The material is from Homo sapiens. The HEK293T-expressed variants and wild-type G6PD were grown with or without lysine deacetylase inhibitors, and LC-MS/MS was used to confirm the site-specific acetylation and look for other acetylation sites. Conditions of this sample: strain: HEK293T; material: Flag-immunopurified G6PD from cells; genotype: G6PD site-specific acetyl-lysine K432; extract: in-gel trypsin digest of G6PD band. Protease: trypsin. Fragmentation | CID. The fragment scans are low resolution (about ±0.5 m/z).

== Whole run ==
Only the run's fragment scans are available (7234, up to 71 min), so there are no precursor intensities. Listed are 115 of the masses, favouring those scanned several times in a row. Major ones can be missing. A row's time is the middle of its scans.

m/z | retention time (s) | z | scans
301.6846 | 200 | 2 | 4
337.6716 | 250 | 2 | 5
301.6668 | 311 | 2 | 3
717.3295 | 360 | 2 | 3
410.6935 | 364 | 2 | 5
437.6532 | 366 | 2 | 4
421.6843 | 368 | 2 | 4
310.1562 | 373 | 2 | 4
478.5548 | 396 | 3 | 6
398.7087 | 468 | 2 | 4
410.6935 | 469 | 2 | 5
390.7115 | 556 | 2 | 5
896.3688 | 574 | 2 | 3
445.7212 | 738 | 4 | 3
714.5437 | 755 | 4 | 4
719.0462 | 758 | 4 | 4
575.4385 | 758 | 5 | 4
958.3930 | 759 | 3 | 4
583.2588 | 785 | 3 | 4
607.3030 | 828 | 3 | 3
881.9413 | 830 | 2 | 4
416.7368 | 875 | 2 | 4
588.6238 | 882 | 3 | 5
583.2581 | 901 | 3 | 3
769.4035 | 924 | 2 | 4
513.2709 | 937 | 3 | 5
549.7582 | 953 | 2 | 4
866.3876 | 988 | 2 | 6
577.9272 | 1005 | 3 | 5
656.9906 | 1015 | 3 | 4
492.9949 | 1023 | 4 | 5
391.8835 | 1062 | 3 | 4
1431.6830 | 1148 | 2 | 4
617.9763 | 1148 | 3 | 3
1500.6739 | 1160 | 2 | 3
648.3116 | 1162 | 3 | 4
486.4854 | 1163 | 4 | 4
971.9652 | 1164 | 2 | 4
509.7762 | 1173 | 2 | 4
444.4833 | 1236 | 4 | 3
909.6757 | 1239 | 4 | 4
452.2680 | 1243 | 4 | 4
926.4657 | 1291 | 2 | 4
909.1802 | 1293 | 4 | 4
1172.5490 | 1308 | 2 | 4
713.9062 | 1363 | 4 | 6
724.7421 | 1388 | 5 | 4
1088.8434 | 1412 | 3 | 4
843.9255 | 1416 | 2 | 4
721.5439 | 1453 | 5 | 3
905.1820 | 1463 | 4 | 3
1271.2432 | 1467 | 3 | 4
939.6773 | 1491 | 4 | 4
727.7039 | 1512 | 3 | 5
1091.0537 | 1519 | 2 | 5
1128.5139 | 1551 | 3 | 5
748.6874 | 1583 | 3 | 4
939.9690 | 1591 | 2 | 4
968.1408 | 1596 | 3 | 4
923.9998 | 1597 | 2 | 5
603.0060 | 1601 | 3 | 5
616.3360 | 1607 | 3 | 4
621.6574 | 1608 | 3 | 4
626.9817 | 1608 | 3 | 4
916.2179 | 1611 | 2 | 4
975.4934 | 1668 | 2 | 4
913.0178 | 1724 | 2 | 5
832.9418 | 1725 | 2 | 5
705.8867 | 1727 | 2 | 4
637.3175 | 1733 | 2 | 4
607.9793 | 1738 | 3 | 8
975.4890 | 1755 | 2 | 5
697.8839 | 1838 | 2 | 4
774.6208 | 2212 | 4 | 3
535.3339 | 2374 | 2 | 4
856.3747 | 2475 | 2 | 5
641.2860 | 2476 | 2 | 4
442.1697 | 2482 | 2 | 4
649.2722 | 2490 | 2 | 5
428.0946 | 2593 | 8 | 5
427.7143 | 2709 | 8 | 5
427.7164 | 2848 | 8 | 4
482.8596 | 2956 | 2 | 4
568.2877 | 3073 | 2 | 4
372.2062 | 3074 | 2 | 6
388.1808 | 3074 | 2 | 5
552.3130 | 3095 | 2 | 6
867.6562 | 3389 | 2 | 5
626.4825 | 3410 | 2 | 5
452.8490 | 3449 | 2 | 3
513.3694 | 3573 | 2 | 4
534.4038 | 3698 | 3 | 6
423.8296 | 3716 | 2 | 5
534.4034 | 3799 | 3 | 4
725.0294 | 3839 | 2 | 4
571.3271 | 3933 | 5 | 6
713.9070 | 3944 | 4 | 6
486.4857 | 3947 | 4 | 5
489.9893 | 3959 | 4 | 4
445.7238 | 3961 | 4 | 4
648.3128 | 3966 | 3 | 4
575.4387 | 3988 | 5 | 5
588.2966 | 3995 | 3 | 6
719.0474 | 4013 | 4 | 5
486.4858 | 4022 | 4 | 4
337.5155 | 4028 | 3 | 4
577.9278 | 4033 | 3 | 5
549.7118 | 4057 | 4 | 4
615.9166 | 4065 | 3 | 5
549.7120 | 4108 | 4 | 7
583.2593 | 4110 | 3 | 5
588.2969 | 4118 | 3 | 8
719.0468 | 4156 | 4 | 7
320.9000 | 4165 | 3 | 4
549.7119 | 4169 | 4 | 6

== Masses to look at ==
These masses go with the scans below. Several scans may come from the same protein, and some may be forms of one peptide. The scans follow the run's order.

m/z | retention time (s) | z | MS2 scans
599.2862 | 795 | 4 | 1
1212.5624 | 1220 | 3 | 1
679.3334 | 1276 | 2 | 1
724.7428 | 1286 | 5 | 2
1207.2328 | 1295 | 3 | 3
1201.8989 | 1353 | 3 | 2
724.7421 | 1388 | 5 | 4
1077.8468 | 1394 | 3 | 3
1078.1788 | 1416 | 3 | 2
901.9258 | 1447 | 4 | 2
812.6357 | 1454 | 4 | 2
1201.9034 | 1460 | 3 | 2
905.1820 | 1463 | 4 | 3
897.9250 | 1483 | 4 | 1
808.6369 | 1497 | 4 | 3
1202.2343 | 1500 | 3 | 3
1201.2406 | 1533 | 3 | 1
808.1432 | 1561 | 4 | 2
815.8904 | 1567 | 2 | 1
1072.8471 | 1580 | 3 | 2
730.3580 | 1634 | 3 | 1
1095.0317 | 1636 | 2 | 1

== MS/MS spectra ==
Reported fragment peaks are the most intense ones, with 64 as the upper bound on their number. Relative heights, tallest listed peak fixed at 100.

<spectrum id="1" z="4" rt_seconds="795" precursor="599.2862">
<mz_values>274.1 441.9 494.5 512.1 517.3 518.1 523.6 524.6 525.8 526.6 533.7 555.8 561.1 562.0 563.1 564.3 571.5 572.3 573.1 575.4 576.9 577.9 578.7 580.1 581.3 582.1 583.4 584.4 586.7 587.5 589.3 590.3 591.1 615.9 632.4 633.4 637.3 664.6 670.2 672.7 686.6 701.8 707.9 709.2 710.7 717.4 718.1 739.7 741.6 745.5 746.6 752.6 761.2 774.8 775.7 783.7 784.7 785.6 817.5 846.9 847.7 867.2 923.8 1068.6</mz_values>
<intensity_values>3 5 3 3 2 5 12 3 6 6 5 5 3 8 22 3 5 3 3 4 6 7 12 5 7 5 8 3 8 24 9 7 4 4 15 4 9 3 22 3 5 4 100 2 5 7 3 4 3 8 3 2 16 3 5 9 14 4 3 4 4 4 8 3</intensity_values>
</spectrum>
Peak assignments:
mz,ion
717.4,y13++
637.3,y17+++
670.2,y18+++ +V
707.9,y19+++ +L
817.5,b15++
761.2,y6 or y20+++
Proposed peptide: LC[+57.0215]LVAM[+15.9949]EKPASTNSDDVRDEK
Confidence in the match: 30%

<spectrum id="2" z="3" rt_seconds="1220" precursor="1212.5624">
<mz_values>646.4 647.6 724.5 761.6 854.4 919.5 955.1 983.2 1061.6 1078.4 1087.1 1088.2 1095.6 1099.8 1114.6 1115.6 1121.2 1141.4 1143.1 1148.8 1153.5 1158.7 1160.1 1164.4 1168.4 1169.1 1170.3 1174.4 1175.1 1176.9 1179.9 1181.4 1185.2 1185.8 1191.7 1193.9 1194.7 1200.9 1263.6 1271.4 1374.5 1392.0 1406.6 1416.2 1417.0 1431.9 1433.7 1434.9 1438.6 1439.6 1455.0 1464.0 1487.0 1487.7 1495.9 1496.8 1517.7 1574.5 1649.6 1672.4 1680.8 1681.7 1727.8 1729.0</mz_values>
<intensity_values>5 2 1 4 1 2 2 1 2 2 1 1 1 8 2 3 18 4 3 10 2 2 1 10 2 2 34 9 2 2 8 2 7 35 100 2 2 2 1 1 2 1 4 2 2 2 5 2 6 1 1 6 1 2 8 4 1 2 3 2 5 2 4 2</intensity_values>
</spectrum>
Peak assignments:
mz,ion
646.4,y5
1433.7,y13
955.1,y17++
1174.4,y30+++
1727.8,b14
1185.8,b20++
1495.9,b26++
1680.8,b29++ +VRD
1121.2,b29+++
1729.0,b14 13C
Proposed peptide: DVM[+31.9898]QNHLLQMLC[+57.0215]LVAM[+15.9949]EKPASTNSDDVRDEK
Confidence in the match: 20%
Lower-ranked matches: DVMQNHLLQM[+31.9898]LC[+57.0215]LVAM[+15.9949]EKPASTNSDDVRDEK [15%]
Localization is not certain.

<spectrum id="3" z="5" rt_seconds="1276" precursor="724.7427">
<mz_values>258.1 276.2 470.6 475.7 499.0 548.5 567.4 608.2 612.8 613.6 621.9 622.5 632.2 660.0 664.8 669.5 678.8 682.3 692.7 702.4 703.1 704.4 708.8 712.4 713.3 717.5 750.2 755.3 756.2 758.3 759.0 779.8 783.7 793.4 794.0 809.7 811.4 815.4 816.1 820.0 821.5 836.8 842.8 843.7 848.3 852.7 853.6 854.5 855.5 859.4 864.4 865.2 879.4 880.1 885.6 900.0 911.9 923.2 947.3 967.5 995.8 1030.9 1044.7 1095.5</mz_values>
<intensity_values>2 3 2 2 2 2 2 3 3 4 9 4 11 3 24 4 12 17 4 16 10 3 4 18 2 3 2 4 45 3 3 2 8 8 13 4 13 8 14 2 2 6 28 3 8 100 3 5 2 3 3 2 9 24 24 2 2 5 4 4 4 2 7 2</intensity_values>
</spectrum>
Peak assignments:
mz,ion
276.2,y2 +EK
717.5,y13++
664.8,y18+++
702.4,y19+++ +L
793.4,y21+++ +LC[+57.0215]
854.5,b7
967.5,b8 +L
1095.5,b9 +Q
621.9,b10++ +M[+15.9949]
678.8,b11++ +L
758.3,b12++ +C[+57.0215]
859.4,y7-NH3
756.2,y20+++ or b19-H2O+++
855.5,b7 13C
Proposed peptide: DVM[+15.9949]QNHLLQM[+15.9949]LC[+57.0215]LVAMEKPASTNSDDVRDEK
Confidence in the match: 85%

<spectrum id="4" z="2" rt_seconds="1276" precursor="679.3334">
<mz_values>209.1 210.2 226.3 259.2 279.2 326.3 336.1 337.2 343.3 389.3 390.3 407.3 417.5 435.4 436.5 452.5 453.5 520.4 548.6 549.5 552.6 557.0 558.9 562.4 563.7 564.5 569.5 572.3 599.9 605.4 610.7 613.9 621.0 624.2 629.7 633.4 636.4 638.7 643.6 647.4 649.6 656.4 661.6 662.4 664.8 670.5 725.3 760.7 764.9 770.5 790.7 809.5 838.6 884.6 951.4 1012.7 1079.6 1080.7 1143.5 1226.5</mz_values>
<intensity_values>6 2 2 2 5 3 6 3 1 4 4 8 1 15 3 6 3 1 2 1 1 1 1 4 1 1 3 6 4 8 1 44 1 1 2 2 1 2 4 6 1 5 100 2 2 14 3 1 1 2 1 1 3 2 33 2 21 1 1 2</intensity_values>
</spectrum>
Peak assignments:
mz,ion
279.2,y2 +M[+15.9949]L
407.3,y3 +Q
633.4,y5 +LL
884.6,y7 +NH
572.3,y9++ +MQ
725.3,b6
838.6,b7 +L
951.4,b8 +L
1079.6,b9 +Q
613.9,b10++ +M[+15.9949]
389.3,y3-H2O
670.5,parent-H2O++
1080.7,b9 13C
Proposed peptide: DVMQNHLLQM[+15.9949]L
Confidence in the match: 99%

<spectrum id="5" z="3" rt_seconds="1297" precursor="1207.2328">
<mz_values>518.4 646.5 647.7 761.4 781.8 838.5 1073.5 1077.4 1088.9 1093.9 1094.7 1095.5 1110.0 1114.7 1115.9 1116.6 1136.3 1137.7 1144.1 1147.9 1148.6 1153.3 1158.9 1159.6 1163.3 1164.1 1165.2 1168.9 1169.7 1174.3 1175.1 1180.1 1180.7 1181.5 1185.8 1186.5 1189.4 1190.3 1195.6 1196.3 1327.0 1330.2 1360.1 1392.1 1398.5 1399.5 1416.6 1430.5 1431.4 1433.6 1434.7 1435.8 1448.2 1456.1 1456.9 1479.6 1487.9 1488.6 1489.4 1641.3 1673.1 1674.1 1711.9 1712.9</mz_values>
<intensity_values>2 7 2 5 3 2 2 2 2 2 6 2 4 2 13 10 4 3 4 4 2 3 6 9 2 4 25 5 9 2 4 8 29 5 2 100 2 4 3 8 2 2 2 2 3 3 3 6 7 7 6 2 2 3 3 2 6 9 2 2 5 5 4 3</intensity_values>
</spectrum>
Peak assignments:
mz,ion
646.5,y5
761.4,y6 +D
1077.4,y9 +NSD
1433.6,y13
1448.2,y25++
838.5,b7
1711.9,b14
1487.9,b26++
1115.9,b29+++ +VRD
1416.6,y13-NH3
647.7,y5 13C
1434.7,y13 13C
1712.9,b14 13C
Proposed peptide: DVMQNHLLQM[+15.9949]LC[+57.0215]LVAM[+15.9949]EKPASTNSDDVRDEK
Confidence in the match: 55%
Lower-ranked matches: DVM[+15.9949]QNHLLQM[+15.9949]LC[+57.0215]LVAMEKPASTNSDDVRDEK [20%]; DVM[+15.9949]QNHLLQMLC[+57.0215]LVAM[+15.9949]EKPASTNSDDVRDEK [15%]
Localization is not certain.

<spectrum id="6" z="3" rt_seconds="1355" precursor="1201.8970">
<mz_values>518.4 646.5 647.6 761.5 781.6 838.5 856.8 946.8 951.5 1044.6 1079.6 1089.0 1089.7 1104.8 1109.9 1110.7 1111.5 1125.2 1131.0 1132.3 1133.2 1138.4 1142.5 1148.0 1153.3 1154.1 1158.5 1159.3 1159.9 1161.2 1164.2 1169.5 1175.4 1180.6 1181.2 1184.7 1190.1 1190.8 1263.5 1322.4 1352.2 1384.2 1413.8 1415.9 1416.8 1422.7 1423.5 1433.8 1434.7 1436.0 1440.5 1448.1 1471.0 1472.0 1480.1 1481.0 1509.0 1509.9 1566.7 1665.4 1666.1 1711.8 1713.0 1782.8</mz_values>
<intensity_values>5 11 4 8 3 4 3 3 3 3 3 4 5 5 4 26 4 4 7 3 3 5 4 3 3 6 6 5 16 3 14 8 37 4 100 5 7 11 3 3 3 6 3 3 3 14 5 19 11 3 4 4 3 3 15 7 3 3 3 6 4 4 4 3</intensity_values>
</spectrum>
Against scan 3, this peptide measures about 16.01 Da lighter. Shifted by that mass: scan 3's b7 to 838.5, b8 to 951.5, b9 to 1079.6.
Peak assignments:
mz,ion
646.5,y5
761.5,y6 +D
1433.8,y13
781.6,y14++ +K
1440.5,y25++
1509.0,y26++ +H
838.5,b7
951.5,b8 +L
1079.6,b9 +Q
1711.8,b14
1782.8,b15 +A
1480.1,b26++
1416.8,y13-NH3
647.6,y5 13C
1434.7,y13 13C
1713.0,b14 13C
Proposed peptide: DVMQNHLLQM[+15.9949]LC[+57.0215]LVAMEKPASTNSDDVRDEK
Confidence in the match: 90%

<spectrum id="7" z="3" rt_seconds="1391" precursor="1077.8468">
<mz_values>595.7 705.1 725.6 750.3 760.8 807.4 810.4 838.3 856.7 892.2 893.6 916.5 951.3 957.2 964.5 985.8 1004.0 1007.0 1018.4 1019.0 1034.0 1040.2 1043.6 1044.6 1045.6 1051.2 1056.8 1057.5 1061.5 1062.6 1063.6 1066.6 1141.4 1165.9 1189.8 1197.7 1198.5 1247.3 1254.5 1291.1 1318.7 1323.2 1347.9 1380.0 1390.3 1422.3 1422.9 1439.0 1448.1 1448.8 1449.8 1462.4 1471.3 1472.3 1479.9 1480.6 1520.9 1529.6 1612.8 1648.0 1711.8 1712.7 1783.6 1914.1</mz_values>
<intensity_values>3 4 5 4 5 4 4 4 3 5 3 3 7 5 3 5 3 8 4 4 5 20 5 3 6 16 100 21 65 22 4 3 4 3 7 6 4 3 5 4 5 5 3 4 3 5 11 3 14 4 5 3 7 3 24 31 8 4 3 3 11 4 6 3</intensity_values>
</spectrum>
Compared with scan 6, this peptide measures about 372.15 Da lighter. The peaks in common include that scan's b7, b14 and b26++. Shifted by that mass: that scan's y13 to 1061.5 (y10 here).
Peak assignments:
mz,ion
893.6,y8
964.5,y9 +A
1061.5,y10 +P
1189.8,y11 +K
1318.7,y12 +E
1449.8,y13 +M
1197.7,y21++
838.3,b7
1612.8,b13
1711.8,b14 +V
856.7,b14++
892.2,b15++ +A
1914.1,b16 +M
1422.3,b25++
1479.9,b26++ +D
1712.7,b14 13C
Proposed peptide: DVMQNHLLQM[+15.9949]LC[+57.0215]LVAMEKPASTNSDDVR
Confidence in the match: 99%

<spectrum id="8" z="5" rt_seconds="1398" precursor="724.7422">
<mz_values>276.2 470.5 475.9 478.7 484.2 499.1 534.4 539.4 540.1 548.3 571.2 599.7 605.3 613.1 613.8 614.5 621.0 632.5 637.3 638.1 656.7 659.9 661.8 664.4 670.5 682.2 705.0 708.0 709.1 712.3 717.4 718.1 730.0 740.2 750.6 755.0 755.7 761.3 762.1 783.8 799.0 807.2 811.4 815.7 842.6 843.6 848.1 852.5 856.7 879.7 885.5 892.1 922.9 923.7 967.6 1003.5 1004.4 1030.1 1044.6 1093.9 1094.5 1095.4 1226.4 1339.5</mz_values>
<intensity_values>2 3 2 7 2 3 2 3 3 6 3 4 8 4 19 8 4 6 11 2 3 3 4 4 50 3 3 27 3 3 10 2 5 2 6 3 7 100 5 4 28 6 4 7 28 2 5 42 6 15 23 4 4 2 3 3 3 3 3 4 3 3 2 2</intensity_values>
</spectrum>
The same precursor as scan 3, but 2 min later. A modification may sit on another residue here, which would move the fragments between the two sites. The peaks in common include scan 3's b8, b9, y2 and y13++.
Peak assignments:
mz,ion
276.2,y2 +EK
761.3,y6
717.4,y13++
637.3,y17+++
708.0,y19+++ +LV
799.0,y21+++ +LC[+57.0215]
885.5,y23+++ +QM
967.6,b8
1095.4,b9 +Q
548.3,b9++
1226.4,b10 +M
613.8,b10++
670.5,b11++ +L
892.1,b15++
1030.1,b17++ +M[+15.9949]E
842.6,y22+++ or b22-H2O+++
Proposed peptide: DVM[+15.9949]QNHLLQMLC[+57.0215]LVAM[+15.9949]EKPASTNSDDVRDEK
Confidence in the match: 90%

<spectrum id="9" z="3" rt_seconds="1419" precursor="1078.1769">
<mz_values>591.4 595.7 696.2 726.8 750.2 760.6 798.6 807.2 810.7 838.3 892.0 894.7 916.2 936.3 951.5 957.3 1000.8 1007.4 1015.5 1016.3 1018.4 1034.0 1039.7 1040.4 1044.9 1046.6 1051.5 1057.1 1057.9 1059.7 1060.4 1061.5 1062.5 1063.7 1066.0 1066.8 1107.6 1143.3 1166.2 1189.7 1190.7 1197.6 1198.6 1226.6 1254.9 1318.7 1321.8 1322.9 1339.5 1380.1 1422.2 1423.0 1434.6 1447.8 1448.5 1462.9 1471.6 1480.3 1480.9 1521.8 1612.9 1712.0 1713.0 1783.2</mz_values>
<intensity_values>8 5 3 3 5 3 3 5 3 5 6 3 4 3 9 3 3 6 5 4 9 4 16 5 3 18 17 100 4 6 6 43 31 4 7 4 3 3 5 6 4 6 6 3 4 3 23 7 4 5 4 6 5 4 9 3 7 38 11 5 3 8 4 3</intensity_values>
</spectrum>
Relative to scan 7, this peptide measures about 0.99 Da heavier. Recurring here: that scan's b7, b13, b14, b15++ and b26++.
Peak assignments:
mz,ion
591.4,y5
1521.8,y14
1254.9,y22++
1380.1,y24++ +NH
838.3,b7
951.5,b8 +L
1226.6,b10 +QM[+15.9949]
1612.9,b13 +LC[+57.0215]L
1712.0,b14 +V
892.0,b15++ +A
1423.0,b25++
1480.3,b26++ +D
1061.5,b9-H2O
1051.5,a9
1321.8,b23++ or b11-H2O
1713.0,b14 13C
Proposed peptide: DVMQNHLLQM[+15.9949]LC[+57.0215]LVAMEKPASTN[+0.9840]SDDVR
Confidence in the match: 95%

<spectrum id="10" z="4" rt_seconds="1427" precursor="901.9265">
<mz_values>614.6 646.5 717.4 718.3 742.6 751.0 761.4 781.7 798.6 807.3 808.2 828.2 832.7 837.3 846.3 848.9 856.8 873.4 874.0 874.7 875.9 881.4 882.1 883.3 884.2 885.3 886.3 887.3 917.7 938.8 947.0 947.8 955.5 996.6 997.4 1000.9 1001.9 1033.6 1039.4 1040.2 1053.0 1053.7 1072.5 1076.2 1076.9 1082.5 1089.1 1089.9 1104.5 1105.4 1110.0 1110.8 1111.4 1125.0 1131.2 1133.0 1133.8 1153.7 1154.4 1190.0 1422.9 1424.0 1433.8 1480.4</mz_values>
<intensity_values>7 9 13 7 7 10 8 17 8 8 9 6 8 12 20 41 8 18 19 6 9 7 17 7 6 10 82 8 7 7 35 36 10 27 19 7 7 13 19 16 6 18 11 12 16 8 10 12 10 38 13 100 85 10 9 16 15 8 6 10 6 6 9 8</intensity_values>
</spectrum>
Peak assignments:
mz,ion
646.5,y5
761.4,y6 +D
1433.8,y13
717.4,y13++
846.3,y15++ +EK
947.0,y17++ +AM
996.6,y18++ +V
1053.0,y19++ +L
1133.0,y20++ +C[+57.0215]
1190.0,y21++ +L
917.7,y24+++ +LQM
1000.9,y26+++ +HL
Proposed peptide: DVM[+15.9949]QNHLLQMLC[+57.0215]LVAMEKPASTNSDDVRDEK via the M+1 peak
Confidence in the match: 20%
Lower-ranked matches: DVM[+15.9949]QN[+0.9840]HLLQMLC[+57.0215]LVAMEKPASTNSDDVRDEK [20%]; DVM[+15.9949]Q[+0.9840]NHLLQMLC[+57.0215]LVAMEKPASTNSDDVRDEK [15%]; DVMQNHLLQ[+0.9840]M[+15.9949]LC[+57.0215]LVAMEKPASTNSDDVRDEK [15%]

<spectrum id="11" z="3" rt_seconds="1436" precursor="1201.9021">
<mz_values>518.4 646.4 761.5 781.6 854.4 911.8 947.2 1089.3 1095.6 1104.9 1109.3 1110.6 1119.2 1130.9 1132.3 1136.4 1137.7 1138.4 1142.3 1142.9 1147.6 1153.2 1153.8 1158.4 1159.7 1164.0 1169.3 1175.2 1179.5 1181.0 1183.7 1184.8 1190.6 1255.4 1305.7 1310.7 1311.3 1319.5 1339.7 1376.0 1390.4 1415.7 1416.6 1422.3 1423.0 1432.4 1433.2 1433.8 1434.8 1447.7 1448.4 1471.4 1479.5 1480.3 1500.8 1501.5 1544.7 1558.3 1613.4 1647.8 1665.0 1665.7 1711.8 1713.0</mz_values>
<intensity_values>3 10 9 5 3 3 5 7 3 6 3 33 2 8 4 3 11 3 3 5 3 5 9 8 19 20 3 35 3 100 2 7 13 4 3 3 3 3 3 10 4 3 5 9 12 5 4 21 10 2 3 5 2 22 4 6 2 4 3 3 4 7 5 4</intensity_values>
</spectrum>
The same precursor as scan 6. A modification may sit on another residue here, which would move the fragments between the two sites. Recurring here: scan 6's b14, y5, y6, y13 and y14++.
Peak assignments:
mz,ion
646.4,y5
761.5,y6 +D
1433.8,y13
781.6,y14++ +K
947.2,y17++ +AME
1319.5,y23++
1376.0,y24++ +L
1432.4,y25++ +L
1500.8,y26++ +H
1164.0,y30+++
854.4,b7
1095.6,b9 +LQ
1339.7,b11 +ML
1711.8,b14 +C[+57.0215]LV
1422.3,b25++
1665.0,b29++
1110.6,b29+++
1415.7,y13-H2O
1181.0,y21-H2O++ or y21-NH3++
1434.8,y13 13C
1713.0,b14 13C
Proposed peptide: DVM[+15.9949]QNHLLQMLC[+57.0215]LVAMEKPASTNSDDVRDEK
Confidence in the match: 90%

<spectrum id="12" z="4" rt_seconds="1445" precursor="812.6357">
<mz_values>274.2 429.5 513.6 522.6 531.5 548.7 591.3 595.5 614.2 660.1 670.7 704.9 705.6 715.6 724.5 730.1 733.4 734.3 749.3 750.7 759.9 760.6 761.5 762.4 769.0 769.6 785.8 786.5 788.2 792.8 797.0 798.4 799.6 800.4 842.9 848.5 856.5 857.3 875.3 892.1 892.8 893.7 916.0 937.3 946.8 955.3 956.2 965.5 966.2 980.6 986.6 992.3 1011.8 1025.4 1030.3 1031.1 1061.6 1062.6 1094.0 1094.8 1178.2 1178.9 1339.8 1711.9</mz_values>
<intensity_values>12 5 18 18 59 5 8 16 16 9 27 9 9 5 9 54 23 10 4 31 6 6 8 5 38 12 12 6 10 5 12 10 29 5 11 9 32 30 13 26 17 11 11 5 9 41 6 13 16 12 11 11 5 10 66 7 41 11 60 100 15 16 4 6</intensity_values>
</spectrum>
Peak assignments:
mz,ion
274.2,y2 +VR
591.3,y5 +SDD
1061.6,y10
531.5,y10++
595.5,y11++ +K
660.1,y12++ +E
733.4,y13++ +M[+15.9949]
769.0,y14++ +A
955.3,y17++ +C[+57.0215]LV
548.7,b9++
614.2,b10++ +M
1339.8,b11 +L
670.7,b11++
750.7,b12++ +C[+57.0215]
1711.9,b14 +LV
856.5,b14++
892.1,b15++ +A
965.5,b16++ +M[+15.9949]
1030.3,b17++ +E
1094.0,b18++ +K
730.1,b18+++
1178.2,b20++ +PA
785.8,b20+++
992.3,b26+++
1025.4,b27+++ +V
788.2,y7-H2O
759.9,y14-H2O++
875.3,y16++ or y8-H2O
1062.6,y10 13C
Proposed peptide: DVM[+15.9949]QNHLLQMLC[+57.0215]LVAM[+15.9949]EKPASTNSDDVR
Confidence in the match: 50%
Lower-ranked matches: DVMQNHLLQM[+15.9949]LC[+57.0215]LVAM[+15.9949]EKPASTNSDDVR [50%]
Localization is not certain.

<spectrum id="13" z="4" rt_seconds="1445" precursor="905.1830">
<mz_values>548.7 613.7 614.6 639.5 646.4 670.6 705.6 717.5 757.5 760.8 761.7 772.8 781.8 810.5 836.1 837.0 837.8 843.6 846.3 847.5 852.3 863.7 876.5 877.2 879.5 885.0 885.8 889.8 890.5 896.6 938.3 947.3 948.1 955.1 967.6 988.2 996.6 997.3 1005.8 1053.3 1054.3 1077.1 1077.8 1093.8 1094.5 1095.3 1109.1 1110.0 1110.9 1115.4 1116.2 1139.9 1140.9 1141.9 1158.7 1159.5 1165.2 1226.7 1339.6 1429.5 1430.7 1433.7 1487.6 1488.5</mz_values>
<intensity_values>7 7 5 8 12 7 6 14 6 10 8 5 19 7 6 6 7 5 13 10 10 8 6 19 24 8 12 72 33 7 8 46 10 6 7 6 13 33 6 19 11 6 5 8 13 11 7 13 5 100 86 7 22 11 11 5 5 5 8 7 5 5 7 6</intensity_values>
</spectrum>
Relative to scan 8, this peptide measures about 1.97 Da lighter. The peaks in common include scan 8's b8, b10, b10++ and y13++.
Peak assignments:
mz,ion
646.4,y5
876.5,y7 +DD
1433.7,y13
717.5,y13++
846.3,y15++ +EK
947.3,y17++ +AM
996.6,y18++ +V
1053.3,y19++ +L
1139.9,y20++ +C[+71.0371]
967.6,b8
1226.7,b10 +QM
613.7,b10++
1339.6,b11 +L
757.5,b12++ +C[+71.0371]
885.8,b23+++
Proposed peptide: DVM[+15.9949]QNHLLQMLC[+71.0371]LVAMEKPASTNSDDVRDEK
Confidence in the match: 75%
Lower-ranked matches: DVMQNH[+15.9949]LLQMLC[+71.0371]LVAMEKPASTNSDDVRDEK [5%]; DVMQNHLLQM[+15.9949]LC[+71.0371]LVAMEKPASTNSDDVRDEK [5%]
Localization is not certain.

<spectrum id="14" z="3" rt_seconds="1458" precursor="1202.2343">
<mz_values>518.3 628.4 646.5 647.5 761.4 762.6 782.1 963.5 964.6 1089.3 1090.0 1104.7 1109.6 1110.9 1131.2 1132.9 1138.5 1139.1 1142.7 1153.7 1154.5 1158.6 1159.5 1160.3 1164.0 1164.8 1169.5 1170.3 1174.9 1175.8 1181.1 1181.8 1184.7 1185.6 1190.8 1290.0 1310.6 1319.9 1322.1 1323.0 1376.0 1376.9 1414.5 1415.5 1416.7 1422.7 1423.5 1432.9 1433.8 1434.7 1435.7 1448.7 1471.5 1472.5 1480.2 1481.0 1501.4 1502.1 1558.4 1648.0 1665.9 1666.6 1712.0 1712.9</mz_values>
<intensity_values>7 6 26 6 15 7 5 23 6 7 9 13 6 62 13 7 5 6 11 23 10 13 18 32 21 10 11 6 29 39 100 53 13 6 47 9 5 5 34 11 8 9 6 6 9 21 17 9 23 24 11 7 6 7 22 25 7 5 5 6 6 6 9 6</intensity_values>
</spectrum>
Peak assignments:
mz,ion
646.5,y5
761.4,y6 +D
963.5,y8 +SD
1434.7,y13
782.1,y14++ +K
1319.9,y23++
1432.9,y25++ +LL
1501.4,y26++ +H
1558.4,y27++ +N
1131.2,y29+++ +M[+15.9949]Q
1164.0,y30+++ +V
1712.0,b14
1322.1,b23++
1422.7,b25++ +SD
1480.2,b26++ +D
1110.9,b29+++ +VRD
1153.7,b30+++ +E
628.4,y5-H2O
1416.7,y13-H2O
1181.1,y21-H2O++
647.5,y5 13C
964.6,y8 13C
1435.7,y13 13C
1712.9,b14 13C
Proposed peptide: DVM[+15.9949]QNHLLQMLC[+57.0215]LVAMEKPASTN[+0.9840]SDDVRDEK
Confidence in the match: 40%
Lower-ranked matches: DVM[+15.9949]QNHLLQ[+0.9840]MLC[+57.0215]LVAMEKPASTNSDDVRDEK [35%]
Localization is not certain.

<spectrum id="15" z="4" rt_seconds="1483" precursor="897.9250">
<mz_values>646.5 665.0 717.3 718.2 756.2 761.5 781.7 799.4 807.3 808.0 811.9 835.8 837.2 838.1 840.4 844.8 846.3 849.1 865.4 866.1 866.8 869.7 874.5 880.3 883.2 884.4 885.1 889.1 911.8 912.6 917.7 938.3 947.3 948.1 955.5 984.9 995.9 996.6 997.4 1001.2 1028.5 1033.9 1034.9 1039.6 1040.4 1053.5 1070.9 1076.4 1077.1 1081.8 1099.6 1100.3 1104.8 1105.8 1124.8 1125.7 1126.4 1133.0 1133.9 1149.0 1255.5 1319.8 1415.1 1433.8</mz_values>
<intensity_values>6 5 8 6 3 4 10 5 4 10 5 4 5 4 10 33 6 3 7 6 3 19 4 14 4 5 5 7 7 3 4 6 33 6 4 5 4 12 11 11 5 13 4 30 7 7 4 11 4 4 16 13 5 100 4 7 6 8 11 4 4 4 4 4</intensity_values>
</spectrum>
Peak assignments:
mz,ion
761.5,y6
781.7,y14++
947.3,y17++ +AME
996.6,y18++ +V
1133.0,y20++ +C[+57.0215]L
880.3,y23+++ +Q[+0.9840]ML
1001.2,y26+++ +HLL
1039.6,y27+++ +N
884.4,b15++
Proposed peptide: DVMQNHLLQ[+0.9840]MLC[+57.0215]LVAMEKPASTNSDDVRDEK
Confidence in the match: 45%
Lower-ranked matches: DVMQN[+0.9840]HLLQMLC[+57.0215]LVAMEKPASTNSDDVRDEK [20%]; DVMQ[+0.9840]NHLLQMLC[+57.0215]LVAMEKPASTNSDDVRDEK [15%]; DVMQNHLLQMLC[+57.0215]LVAMEKPASTN[+0.9840]SDDVRDEK [5%]
Localization is not certain.

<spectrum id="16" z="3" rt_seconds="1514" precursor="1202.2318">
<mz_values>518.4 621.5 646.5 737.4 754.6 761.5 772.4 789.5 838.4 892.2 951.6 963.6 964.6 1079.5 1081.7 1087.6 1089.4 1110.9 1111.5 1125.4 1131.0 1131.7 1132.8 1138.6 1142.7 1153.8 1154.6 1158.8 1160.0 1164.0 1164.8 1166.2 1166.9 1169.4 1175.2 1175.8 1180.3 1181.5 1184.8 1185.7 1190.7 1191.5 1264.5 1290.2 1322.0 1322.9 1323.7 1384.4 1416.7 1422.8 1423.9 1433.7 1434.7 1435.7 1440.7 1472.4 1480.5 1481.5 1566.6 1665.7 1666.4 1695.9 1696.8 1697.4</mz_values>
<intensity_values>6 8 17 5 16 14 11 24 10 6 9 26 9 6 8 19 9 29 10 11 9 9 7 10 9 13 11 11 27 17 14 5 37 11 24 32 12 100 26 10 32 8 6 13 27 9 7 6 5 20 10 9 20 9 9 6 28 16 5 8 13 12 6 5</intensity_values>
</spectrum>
Relative to scan 11, the neutral mass is about 0.99 Da heavier. Recurring here: that scan's b29+++, y5 and y6.
Peak assignments:
mz,ion
646.5,y5
761.5,y6 +D
963.6,y8 +SD
1434.7,y13
1384.4,y24++
1440.7,y25++ +L
1566.6,y27++ +NH
1087.6,y28+++ +Q
838.4,b7
951.6,b8 +L
1079.5,b9 +Q
1264.5,b22++
1322.0,b23++ +N[+0.9840]
1422.8,b25++ +SD
1480.5,b26++ +D
1665.7,b29++ +VRD
1110.9,b29+++
1153.8,b30+++ +E
1416.7,y13-H2O
1695.9,b14 or y29++
964.6,y8 13C
1435.7,y13 13C
Proposed peptide: DVMQNHLLQMLC[+57.0215]LVAM[+15.9949]EKPASTN[+0.9840]SDDVRDEK
Confidence in the match: 50%
Lower-ranked matches: DVMQNHLLQM[+15.9949]LC[+57.0215]LVAMEKPASTN[+0.9840]SDDVRDEK [25%]
Localization is not certain.

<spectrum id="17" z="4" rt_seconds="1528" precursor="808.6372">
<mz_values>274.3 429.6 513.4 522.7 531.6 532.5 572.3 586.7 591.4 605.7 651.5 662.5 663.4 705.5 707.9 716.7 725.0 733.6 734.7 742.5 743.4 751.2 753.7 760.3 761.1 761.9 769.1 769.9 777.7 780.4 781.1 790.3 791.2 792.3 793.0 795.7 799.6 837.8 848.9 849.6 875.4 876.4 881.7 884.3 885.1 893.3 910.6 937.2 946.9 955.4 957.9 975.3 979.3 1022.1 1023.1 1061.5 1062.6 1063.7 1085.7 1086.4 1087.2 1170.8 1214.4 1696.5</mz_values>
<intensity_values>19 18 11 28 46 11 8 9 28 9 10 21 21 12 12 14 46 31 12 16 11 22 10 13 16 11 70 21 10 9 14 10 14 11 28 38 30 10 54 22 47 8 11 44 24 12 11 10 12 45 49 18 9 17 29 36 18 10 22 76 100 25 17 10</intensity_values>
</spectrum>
Peak assignments:
mz,ion
274.3,y2 +VR
591.4,y5 +SDD
705.5,y6 +N
893.3,y8 +ST
1061.5,y10 +PA
531.6,y10++
733.6,y13++ +M[+15.9949]EK
769.1,y14++ +A
955.4,y17++ +C[+57.0215]LV
605.7,b10++
662.5,b11++ +L
742.5,b12++ +C[+57.0215]
848.9,b14++ +LV
884.3,b15++ +A
957.9,b16++ +M[+15.9949]
1022.1,b17++ +E
1086.4,b18++ +K
Proposed peptide: DVMQNHLLQMLC[+57.0215]LVAM[+15.9949]EKPASTNSDDVR
Confidence in the match: 99%

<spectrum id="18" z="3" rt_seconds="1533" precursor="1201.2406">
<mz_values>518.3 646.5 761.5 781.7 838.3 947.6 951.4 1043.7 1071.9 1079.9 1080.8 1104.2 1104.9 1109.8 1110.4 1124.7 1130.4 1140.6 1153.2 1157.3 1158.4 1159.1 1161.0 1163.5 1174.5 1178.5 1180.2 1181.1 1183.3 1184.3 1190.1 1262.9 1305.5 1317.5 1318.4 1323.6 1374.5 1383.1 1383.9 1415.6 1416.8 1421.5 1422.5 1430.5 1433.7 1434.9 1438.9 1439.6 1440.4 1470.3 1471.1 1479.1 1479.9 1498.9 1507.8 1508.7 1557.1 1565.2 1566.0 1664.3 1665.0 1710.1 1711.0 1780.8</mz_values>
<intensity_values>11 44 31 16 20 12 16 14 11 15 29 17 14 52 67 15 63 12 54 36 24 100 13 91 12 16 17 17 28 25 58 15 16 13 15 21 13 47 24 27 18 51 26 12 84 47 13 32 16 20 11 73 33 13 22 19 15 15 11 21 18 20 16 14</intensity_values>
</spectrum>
Compared with scan 6, the neutral mass is about 1.97 Da lighter. The peaks in common include that scan's b7, b8, y5, y6, y13 and y14++.
Peak assignments:
mz,ion
646.5,y5
761.5,y6 +D
1178.5,y10
1433.7,y13 +PAS
781.7,y14++ +K
1383.1,y24++
1439.6,y25++ +L
1507.8,y26++ +H
1565.2,y27++ +N
1043.7,y27+++
838.3,b7
951.4,b8 +L
1323.6,b11 +QML
1710.1,b14 +C[+71.0371]LV
1780.8,b15 +A
1421.5,b25++
1479.1,b26++ +D
1109.8,b29+++ +VRD
1430.5,y25-H2O++
1498.9,y26-H2O++
1434.9,y13 13C
1711.0,b14 13C
Proposed peptide: DVMQNHLLQMLC[+71.0371]LVAMEKPASTNSDDVRDEK
Confidence in the match: 55%

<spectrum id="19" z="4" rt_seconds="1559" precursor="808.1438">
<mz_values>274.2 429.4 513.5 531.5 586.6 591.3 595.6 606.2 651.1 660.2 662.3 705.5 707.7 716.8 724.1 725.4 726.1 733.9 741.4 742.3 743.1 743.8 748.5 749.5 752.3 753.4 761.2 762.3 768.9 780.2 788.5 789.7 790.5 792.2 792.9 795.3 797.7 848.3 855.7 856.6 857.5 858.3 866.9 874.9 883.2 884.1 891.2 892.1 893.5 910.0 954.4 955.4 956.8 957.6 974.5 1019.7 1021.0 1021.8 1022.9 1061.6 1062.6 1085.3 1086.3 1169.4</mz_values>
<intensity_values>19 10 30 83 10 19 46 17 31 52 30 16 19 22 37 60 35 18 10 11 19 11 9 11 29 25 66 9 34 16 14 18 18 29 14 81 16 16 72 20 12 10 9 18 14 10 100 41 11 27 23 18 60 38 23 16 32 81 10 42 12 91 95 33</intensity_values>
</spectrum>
Relative to scan 17, the neutral mass is about 1.97 Da lighter. Recurring here: that scan's b11++, y2, y5, y6, y8 and y10.
Peak assignments:
mz,ion
274.2,y2 +VR
591.3,y5 +SDD
705.5,y6 +N
893.5,y8 +ST
1061.6,y10 +PA
595.6,y11++ +K
761.2,y14++ +AME
866.9,y16++ +LV
954.4,y17++ +C[+71.0371]
725.4,b6
662.3,b11++
749.5,b12++ +C[+71.0371]
855.7,b14++ +LV
891.2,b15++ +A
956.8,b16++ +M
1021.0,b17++ +E
1085.3,b18++ +K
1169.4,b20++ +PA
1062.6,y10 13C
Proposed peptide: DVMQNHLLQMLC[+71.0371]LVAMEKPASTNSDDVR
Confidence in the match: 85%

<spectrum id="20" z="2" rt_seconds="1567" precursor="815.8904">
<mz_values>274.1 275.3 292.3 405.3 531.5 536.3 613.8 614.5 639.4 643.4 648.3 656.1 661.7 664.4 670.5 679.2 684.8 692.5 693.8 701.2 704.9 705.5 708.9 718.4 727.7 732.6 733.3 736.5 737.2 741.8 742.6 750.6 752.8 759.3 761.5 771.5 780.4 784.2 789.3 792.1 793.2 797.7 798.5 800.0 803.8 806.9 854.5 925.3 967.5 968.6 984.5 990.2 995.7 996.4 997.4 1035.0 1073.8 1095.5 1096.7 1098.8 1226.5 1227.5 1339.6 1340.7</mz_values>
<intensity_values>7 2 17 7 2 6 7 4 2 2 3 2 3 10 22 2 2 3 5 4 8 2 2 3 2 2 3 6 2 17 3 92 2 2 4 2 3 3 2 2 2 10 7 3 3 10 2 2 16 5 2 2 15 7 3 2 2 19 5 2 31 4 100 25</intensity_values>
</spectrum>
Against scan 8, this peptide measures about 1988.91 Da lighter. Shared peaks include scan 8's b8, b9, b10 and b11++.
Peak assignments:
mz,ion
292.3,y2 +C[+57.0215]L
405.3,y3 +L
536.3,y4 +M
664.4,y5 +Q
708.9,y11++
967.5,b8
1095.5,b9 +Q
1226.5,b10 +M
1339.6,b11 +L
670.5,b11++
750.6,b12++ +C[+57.0215]
274.1,y2-H2O
806.9,parent-H2O++
968.6,b8 13C
1096.7,b9 13C
1227.5,b10 13C
1340.7,b11 13C
Proposed peptide: DVM[+15.9949]QNHLLQMLC[+57.0215]L
Confidence in the match: 70%
Lower-ranked matches: DVMQNH[+15.9949]LLQMLC[+57.0215]L [30%]
Localization is not certain.

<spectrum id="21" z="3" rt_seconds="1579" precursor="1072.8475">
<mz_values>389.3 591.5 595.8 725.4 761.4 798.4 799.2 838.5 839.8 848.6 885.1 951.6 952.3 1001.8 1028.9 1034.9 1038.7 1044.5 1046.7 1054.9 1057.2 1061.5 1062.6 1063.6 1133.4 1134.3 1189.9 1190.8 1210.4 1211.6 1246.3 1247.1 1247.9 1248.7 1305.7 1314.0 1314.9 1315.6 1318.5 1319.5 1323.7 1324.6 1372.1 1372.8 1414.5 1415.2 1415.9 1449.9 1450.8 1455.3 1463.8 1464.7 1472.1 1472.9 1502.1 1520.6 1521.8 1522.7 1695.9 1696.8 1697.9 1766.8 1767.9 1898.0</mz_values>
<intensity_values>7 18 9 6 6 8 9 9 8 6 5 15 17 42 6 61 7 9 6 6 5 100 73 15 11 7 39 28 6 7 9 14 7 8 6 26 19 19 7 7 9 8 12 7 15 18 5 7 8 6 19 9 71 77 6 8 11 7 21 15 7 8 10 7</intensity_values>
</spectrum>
Compared with scan 9, this peptide measures about 15.99 Da lighter. Recurring here: that scan's b7, b8, y5 and y14. Shifted by that mass, divided by the ion's charge: that scan's b14 to 1695.9, b26++ to 1472.1, y24++ to 1372.1.
Peak assignments:
mz,ion
389.3,y3 +DVR
591.5,y5 +SD
1062.6,y10
595.8,y11++ +K
1450.8,y13 +ME
1521.8,y14 +A
761.4,y14++
1133.4,y20++
1189.9,y21++ +L
1315.6,y23++ +HL
1372.1,y24++ +N
1502.1,y26++ +MQ
1001.8,y26+++
1034.9,y27+++ +V
725.4,b6
838.5,b7 +L
951.6,b8 +L
1323.7,b11 +QML
799.2,b13++ +C[+57.0215]L
1695.9,b14 +V
848.6,b14++
1898.0,b16 +AM
1314.0,b23++
1472.1,b26++ +SDD
1044.5,y10-H2O
839.8,b14-H2O++
1247.1,y22++ or b22-H2O++
1063.6,y10 13C
1324.6,b11 13C
1522.7,y14 13C
1696.8,b14 13C
Proposed peptide: DVMQNHLLQMLC[+57.0215]LVAMEKPASTN[+0.9840]SDDVR
Confidence in the match: 95%

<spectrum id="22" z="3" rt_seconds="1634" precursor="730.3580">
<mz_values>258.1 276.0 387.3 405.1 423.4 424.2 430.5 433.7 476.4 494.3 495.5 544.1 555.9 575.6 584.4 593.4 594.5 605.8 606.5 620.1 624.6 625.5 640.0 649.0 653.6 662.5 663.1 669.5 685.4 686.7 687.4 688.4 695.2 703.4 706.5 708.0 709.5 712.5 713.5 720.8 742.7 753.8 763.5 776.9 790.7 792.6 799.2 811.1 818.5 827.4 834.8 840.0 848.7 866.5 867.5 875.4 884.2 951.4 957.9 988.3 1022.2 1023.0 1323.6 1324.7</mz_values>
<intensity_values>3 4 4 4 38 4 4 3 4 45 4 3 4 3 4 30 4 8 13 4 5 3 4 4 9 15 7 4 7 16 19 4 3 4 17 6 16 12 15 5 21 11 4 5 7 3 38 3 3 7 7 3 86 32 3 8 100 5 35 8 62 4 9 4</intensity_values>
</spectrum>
Compared with scan 17, this peptide measures about 1042.47 Da lighter. Recurring here: that scan's b10++, b11++, b12++, b14++, b15++, b16++ and b17++.
Peak assignments:
mz,ion
423.4,y3 +M[+15.9949]EK
494.3,y4 +A
593.4,y5 +V
706.5,y6 +L
866.5,y7 +C[+57.0215]
555.9,y9++ +ML
620.1,y10++ +Q
988.3,y16++
951.4,b8
605.8,b10++ +QM
1323.6,b11 +L
662.5,b11++
742.7,b12++ +C[+57.0215]
799.2,b13++ +L
848.7,b14++ +V
884.2,b15++ +A
957.9,b16++ +M[+15.9949]
1022.2,b17++ +E
875.4,b15-H2O++ or b15-NH3++
424.2,y3 13C
594.5,y5 13C
867.5,y7 13C
1324.7,b11 13C
Proposed peptide: DVMQNHLLQMLC[+57.0215]LVAM[+15.9949]EK
Confidence in the match: 99%

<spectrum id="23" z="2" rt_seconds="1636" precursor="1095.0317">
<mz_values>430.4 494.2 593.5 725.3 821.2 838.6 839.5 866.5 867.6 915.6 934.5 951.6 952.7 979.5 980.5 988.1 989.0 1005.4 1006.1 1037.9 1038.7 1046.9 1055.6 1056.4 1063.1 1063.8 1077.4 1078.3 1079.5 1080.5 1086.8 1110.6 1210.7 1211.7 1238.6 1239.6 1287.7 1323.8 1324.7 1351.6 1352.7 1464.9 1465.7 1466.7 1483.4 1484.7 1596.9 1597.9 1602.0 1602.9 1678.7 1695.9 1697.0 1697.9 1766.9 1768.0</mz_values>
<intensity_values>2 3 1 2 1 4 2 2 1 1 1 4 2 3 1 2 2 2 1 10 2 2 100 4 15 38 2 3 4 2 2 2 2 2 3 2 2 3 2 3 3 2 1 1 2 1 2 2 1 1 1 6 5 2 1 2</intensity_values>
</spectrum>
The same neutral mass as scan 22, at another charge and at about the same time. Recurring here: that scan's b8, b11, y4, y7 and y16++.
Peak assignments:
mz,ion
494.2,y4
866.5,y7 +C[+57.0215]LV
979.5,y8 +L
1238.6,y10 +QM
1351.6,y11 +L
988.1,y16++
1037.9,y17++ +V
838.6,b7
951.6,b8 +L
1079.5,b9 +Q
1210.7,b10 +M
1323.8,b11 +L
1596.9,b13 +C[+57.0215]L
1695.9,b14 +V
1766.9,b15 +A
934.5,b8-NH3
839.5,b7 13C
867.6,y7 13C
952.7,b8 13C
980.5,y8 13C
1080.5,b9 13C
1211.7,b10 13C
1239.6,y10 13C
1324.7,b11 13C
1352.7,y11 13C
1597.9,b13 13C
1697.0,b14 13C
Proposed peptide: DVMQNHLLQMLC[+57.0215]LVAM[+15.9949]EK
Confidence in the match: 99%

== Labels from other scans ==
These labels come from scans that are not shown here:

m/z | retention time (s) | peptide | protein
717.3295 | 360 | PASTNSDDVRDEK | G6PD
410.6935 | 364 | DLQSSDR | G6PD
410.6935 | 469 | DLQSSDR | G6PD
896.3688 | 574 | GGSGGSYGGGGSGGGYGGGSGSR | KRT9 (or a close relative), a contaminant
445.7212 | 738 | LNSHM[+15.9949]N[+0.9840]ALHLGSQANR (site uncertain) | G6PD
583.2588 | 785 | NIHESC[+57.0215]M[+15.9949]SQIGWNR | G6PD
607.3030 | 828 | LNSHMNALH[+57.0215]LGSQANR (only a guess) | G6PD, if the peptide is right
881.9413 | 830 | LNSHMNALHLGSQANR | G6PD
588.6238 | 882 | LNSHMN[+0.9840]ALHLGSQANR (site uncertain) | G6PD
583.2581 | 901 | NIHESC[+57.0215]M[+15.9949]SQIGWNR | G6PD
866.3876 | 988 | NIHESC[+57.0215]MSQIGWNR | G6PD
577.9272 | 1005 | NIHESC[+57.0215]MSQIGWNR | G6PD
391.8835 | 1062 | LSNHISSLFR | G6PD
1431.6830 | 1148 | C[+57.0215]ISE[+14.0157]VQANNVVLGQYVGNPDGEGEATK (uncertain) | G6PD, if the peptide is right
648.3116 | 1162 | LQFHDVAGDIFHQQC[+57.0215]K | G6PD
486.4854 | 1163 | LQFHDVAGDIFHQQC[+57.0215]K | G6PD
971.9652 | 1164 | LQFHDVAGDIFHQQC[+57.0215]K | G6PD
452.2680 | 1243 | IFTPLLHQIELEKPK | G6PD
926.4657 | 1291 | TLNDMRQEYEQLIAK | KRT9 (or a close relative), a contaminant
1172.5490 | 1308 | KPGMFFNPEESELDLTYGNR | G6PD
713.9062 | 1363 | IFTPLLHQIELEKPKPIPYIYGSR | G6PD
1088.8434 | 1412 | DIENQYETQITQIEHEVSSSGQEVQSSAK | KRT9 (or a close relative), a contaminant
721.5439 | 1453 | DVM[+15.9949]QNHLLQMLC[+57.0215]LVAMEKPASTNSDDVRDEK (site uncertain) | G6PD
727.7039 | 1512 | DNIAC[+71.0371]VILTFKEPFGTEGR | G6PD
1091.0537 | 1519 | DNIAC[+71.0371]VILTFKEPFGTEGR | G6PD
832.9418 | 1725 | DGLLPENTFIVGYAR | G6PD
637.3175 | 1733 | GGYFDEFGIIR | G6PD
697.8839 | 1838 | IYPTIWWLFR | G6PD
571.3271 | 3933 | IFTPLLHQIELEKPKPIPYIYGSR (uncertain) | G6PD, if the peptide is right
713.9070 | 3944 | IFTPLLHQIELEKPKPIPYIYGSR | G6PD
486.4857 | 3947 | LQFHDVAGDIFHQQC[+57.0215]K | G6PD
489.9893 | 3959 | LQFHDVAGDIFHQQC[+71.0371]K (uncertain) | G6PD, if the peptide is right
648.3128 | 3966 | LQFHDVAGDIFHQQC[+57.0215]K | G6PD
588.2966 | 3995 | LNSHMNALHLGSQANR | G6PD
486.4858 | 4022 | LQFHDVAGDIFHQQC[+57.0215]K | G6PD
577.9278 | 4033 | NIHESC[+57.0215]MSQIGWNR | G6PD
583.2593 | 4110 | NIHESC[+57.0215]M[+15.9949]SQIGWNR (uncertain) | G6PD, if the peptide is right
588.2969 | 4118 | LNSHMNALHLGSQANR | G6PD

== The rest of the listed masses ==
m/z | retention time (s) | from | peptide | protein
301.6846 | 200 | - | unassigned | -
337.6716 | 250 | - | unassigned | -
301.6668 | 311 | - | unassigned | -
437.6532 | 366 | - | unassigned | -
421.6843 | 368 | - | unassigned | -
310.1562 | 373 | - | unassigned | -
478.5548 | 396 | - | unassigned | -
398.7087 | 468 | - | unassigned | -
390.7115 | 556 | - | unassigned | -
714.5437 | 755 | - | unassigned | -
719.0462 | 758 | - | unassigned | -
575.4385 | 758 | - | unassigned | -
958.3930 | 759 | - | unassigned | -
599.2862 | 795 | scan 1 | LC[+57.0215]LVAM[+15.9949]EKPASTNSDDVRDEK (only a guess) | G6PD, if the peptide is right
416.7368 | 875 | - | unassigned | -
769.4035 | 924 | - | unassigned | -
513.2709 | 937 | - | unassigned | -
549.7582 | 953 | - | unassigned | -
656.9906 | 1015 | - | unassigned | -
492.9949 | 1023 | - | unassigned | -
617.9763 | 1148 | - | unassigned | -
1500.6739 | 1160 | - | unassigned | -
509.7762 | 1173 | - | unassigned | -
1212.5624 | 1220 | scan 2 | DVM[+31.9898]QNHLLQMLC[+57.0215]LVAM[+15.9949]EKPASTNSDDVRDEK (only a guess) | G6PD, if the peptide is right
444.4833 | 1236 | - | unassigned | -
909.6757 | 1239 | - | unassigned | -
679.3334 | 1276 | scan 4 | DVMQNHLLQM[+15.9949]L | G6PD
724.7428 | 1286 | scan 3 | DVM[+15.9949]QNHLLQM[+15.9949]LC[+57.0215]LVAMEKPASTNSDDVRDEK | G6PD
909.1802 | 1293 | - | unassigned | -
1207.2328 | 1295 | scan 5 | DVMQNHLLQM[+15.9949]LC[+57.0215]LVAM[+15.9949]EKPASTNSDDVRDEK (site uncertain) | G6PD
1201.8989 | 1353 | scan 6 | DVMQNHLLQM[+15.9949]LC[+57.0215]LVAMEKPASTNSDDVRDEK | G6PD
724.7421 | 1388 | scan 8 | DVM[+15.9949]QNHLLQMLC[+57.0215]LVAM[+15.9949]EKPASTNSDDVRDEK | G6PD
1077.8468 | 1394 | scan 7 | DVMQNHLLQM[+15.9949]LC[+57.0215]LVAMEKPASTNSDDVR | G6PD
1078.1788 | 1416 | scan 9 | DVMQNHLLQM[+15.9949]LC[+57.0215]LVAMEKPASTN[+0.9840]SDDVR | G6PD
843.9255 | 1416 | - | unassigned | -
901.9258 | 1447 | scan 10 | DVM[+15.9949]QNHLLQMLC[+57.0215]LVAMEKPASTNSDDVRDEK via the M+1 peak (only a guess) | G6PD, if the peptide is right
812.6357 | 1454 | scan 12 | DVM[+15.9949]QNHLLQMLC[+57.0215]LVAM[+15.9949]EKPASTNSDDVR (site uncertain) | G6PD
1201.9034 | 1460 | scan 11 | DVM[+15.9949]QNHLLQMLC[+57.0215]LVAMEKPASTNSDDVRDEK | G6PD
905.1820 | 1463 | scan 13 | DVM[+15.9949]QNHLLQMLC[+71.0371]LVAMEKPASTNSDDVRDEK (site uncertain) | G6PD
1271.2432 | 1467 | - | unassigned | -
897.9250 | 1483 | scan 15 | DVMQNHLLQ[+0.9840]MLC[+57.0215]LVAMEKPASTNSDDVRDEK (site uncertain) | G6PD
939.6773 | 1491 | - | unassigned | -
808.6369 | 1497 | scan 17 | DVMQNHLLQMLC[+57.0215]LVAM[+15.9949]EKPASTNSDDVR | G6PD
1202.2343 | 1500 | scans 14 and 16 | DVMQNHLLQMLC[+57.0215]LVAM[+15.9949]EKPASTN[+0.9840]SDDVRDEK (uncertain) | G6PD, if the peptide is right
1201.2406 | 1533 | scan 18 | DVMQNHLLQMLC[+71.0371]LVAMEKPASTNSDDVRDEK (uncertain) | G6PD, if the peptide is right
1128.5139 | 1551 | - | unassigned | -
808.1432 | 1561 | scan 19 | DVMQNHLLQMLC[+71.0371]LVAMEKPASTNSDDVR | G6PD
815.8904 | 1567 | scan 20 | DVM[+15.9949]QNHLLQMLC[+57.0215]L (site uncertain) | G6PD
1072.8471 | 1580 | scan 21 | DVMQNHLLQMLC[+57.0215]LVAMEKPASTN[+0.9840]SDDVR | G6PD
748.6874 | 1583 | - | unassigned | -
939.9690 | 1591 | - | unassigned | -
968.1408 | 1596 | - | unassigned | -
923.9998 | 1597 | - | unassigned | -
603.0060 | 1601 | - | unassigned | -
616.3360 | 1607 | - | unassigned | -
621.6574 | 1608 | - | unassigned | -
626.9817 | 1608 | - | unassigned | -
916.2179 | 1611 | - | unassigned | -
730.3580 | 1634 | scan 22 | DVMQNHLLQMLC[+57.0215]LVAM[+15.9949]EK | G6PD
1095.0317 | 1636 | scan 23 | DVMQNHLLQMLC[+57.0215]LVAM[+15.9949]EK | G6PD
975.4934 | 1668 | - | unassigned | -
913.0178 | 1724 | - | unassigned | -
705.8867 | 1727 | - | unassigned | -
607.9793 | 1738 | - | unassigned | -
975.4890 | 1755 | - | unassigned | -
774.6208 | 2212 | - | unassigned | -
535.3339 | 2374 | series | likely an ethoxylated polymer, one of a series 44.026 Da apart in neutral mass | -
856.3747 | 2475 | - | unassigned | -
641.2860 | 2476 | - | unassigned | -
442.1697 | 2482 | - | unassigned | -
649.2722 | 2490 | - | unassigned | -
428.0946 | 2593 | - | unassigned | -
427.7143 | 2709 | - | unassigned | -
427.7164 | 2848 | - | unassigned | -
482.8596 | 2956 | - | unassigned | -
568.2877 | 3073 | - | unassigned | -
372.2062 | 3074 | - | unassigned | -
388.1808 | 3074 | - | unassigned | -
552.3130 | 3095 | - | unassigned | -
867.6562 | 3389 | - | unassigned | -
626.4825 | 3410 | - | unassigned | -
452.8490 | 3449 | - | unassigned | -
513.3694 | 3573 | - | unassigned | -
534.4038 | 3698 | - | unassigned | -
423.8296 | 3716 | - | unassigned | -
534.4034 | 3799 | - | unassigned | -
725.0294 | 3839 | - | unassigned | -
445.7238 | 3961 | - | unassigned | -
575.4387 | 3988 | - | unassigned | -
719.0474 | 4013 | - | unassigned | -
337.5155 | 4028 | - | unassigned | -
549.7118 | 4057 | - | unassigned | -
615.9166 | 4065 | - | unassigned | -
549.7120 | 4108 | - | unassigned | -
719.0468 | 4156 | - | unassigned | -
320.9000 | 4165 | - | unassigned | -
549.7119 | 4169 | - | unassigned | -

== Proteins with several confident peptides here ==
- Scans 3, 4, 5, 6, 7, 8, 9, 11, 12, 13, 15, 17, 19, 20, 21, 22 and 23: 5 peptides of Glucose-6-phosphate 1-dehydrogenase (G6PD, P11413). These scans cover residues 258-288 of its 515 residues. Scans 1, 2, 10, 14, 16 and 18 may belong here too.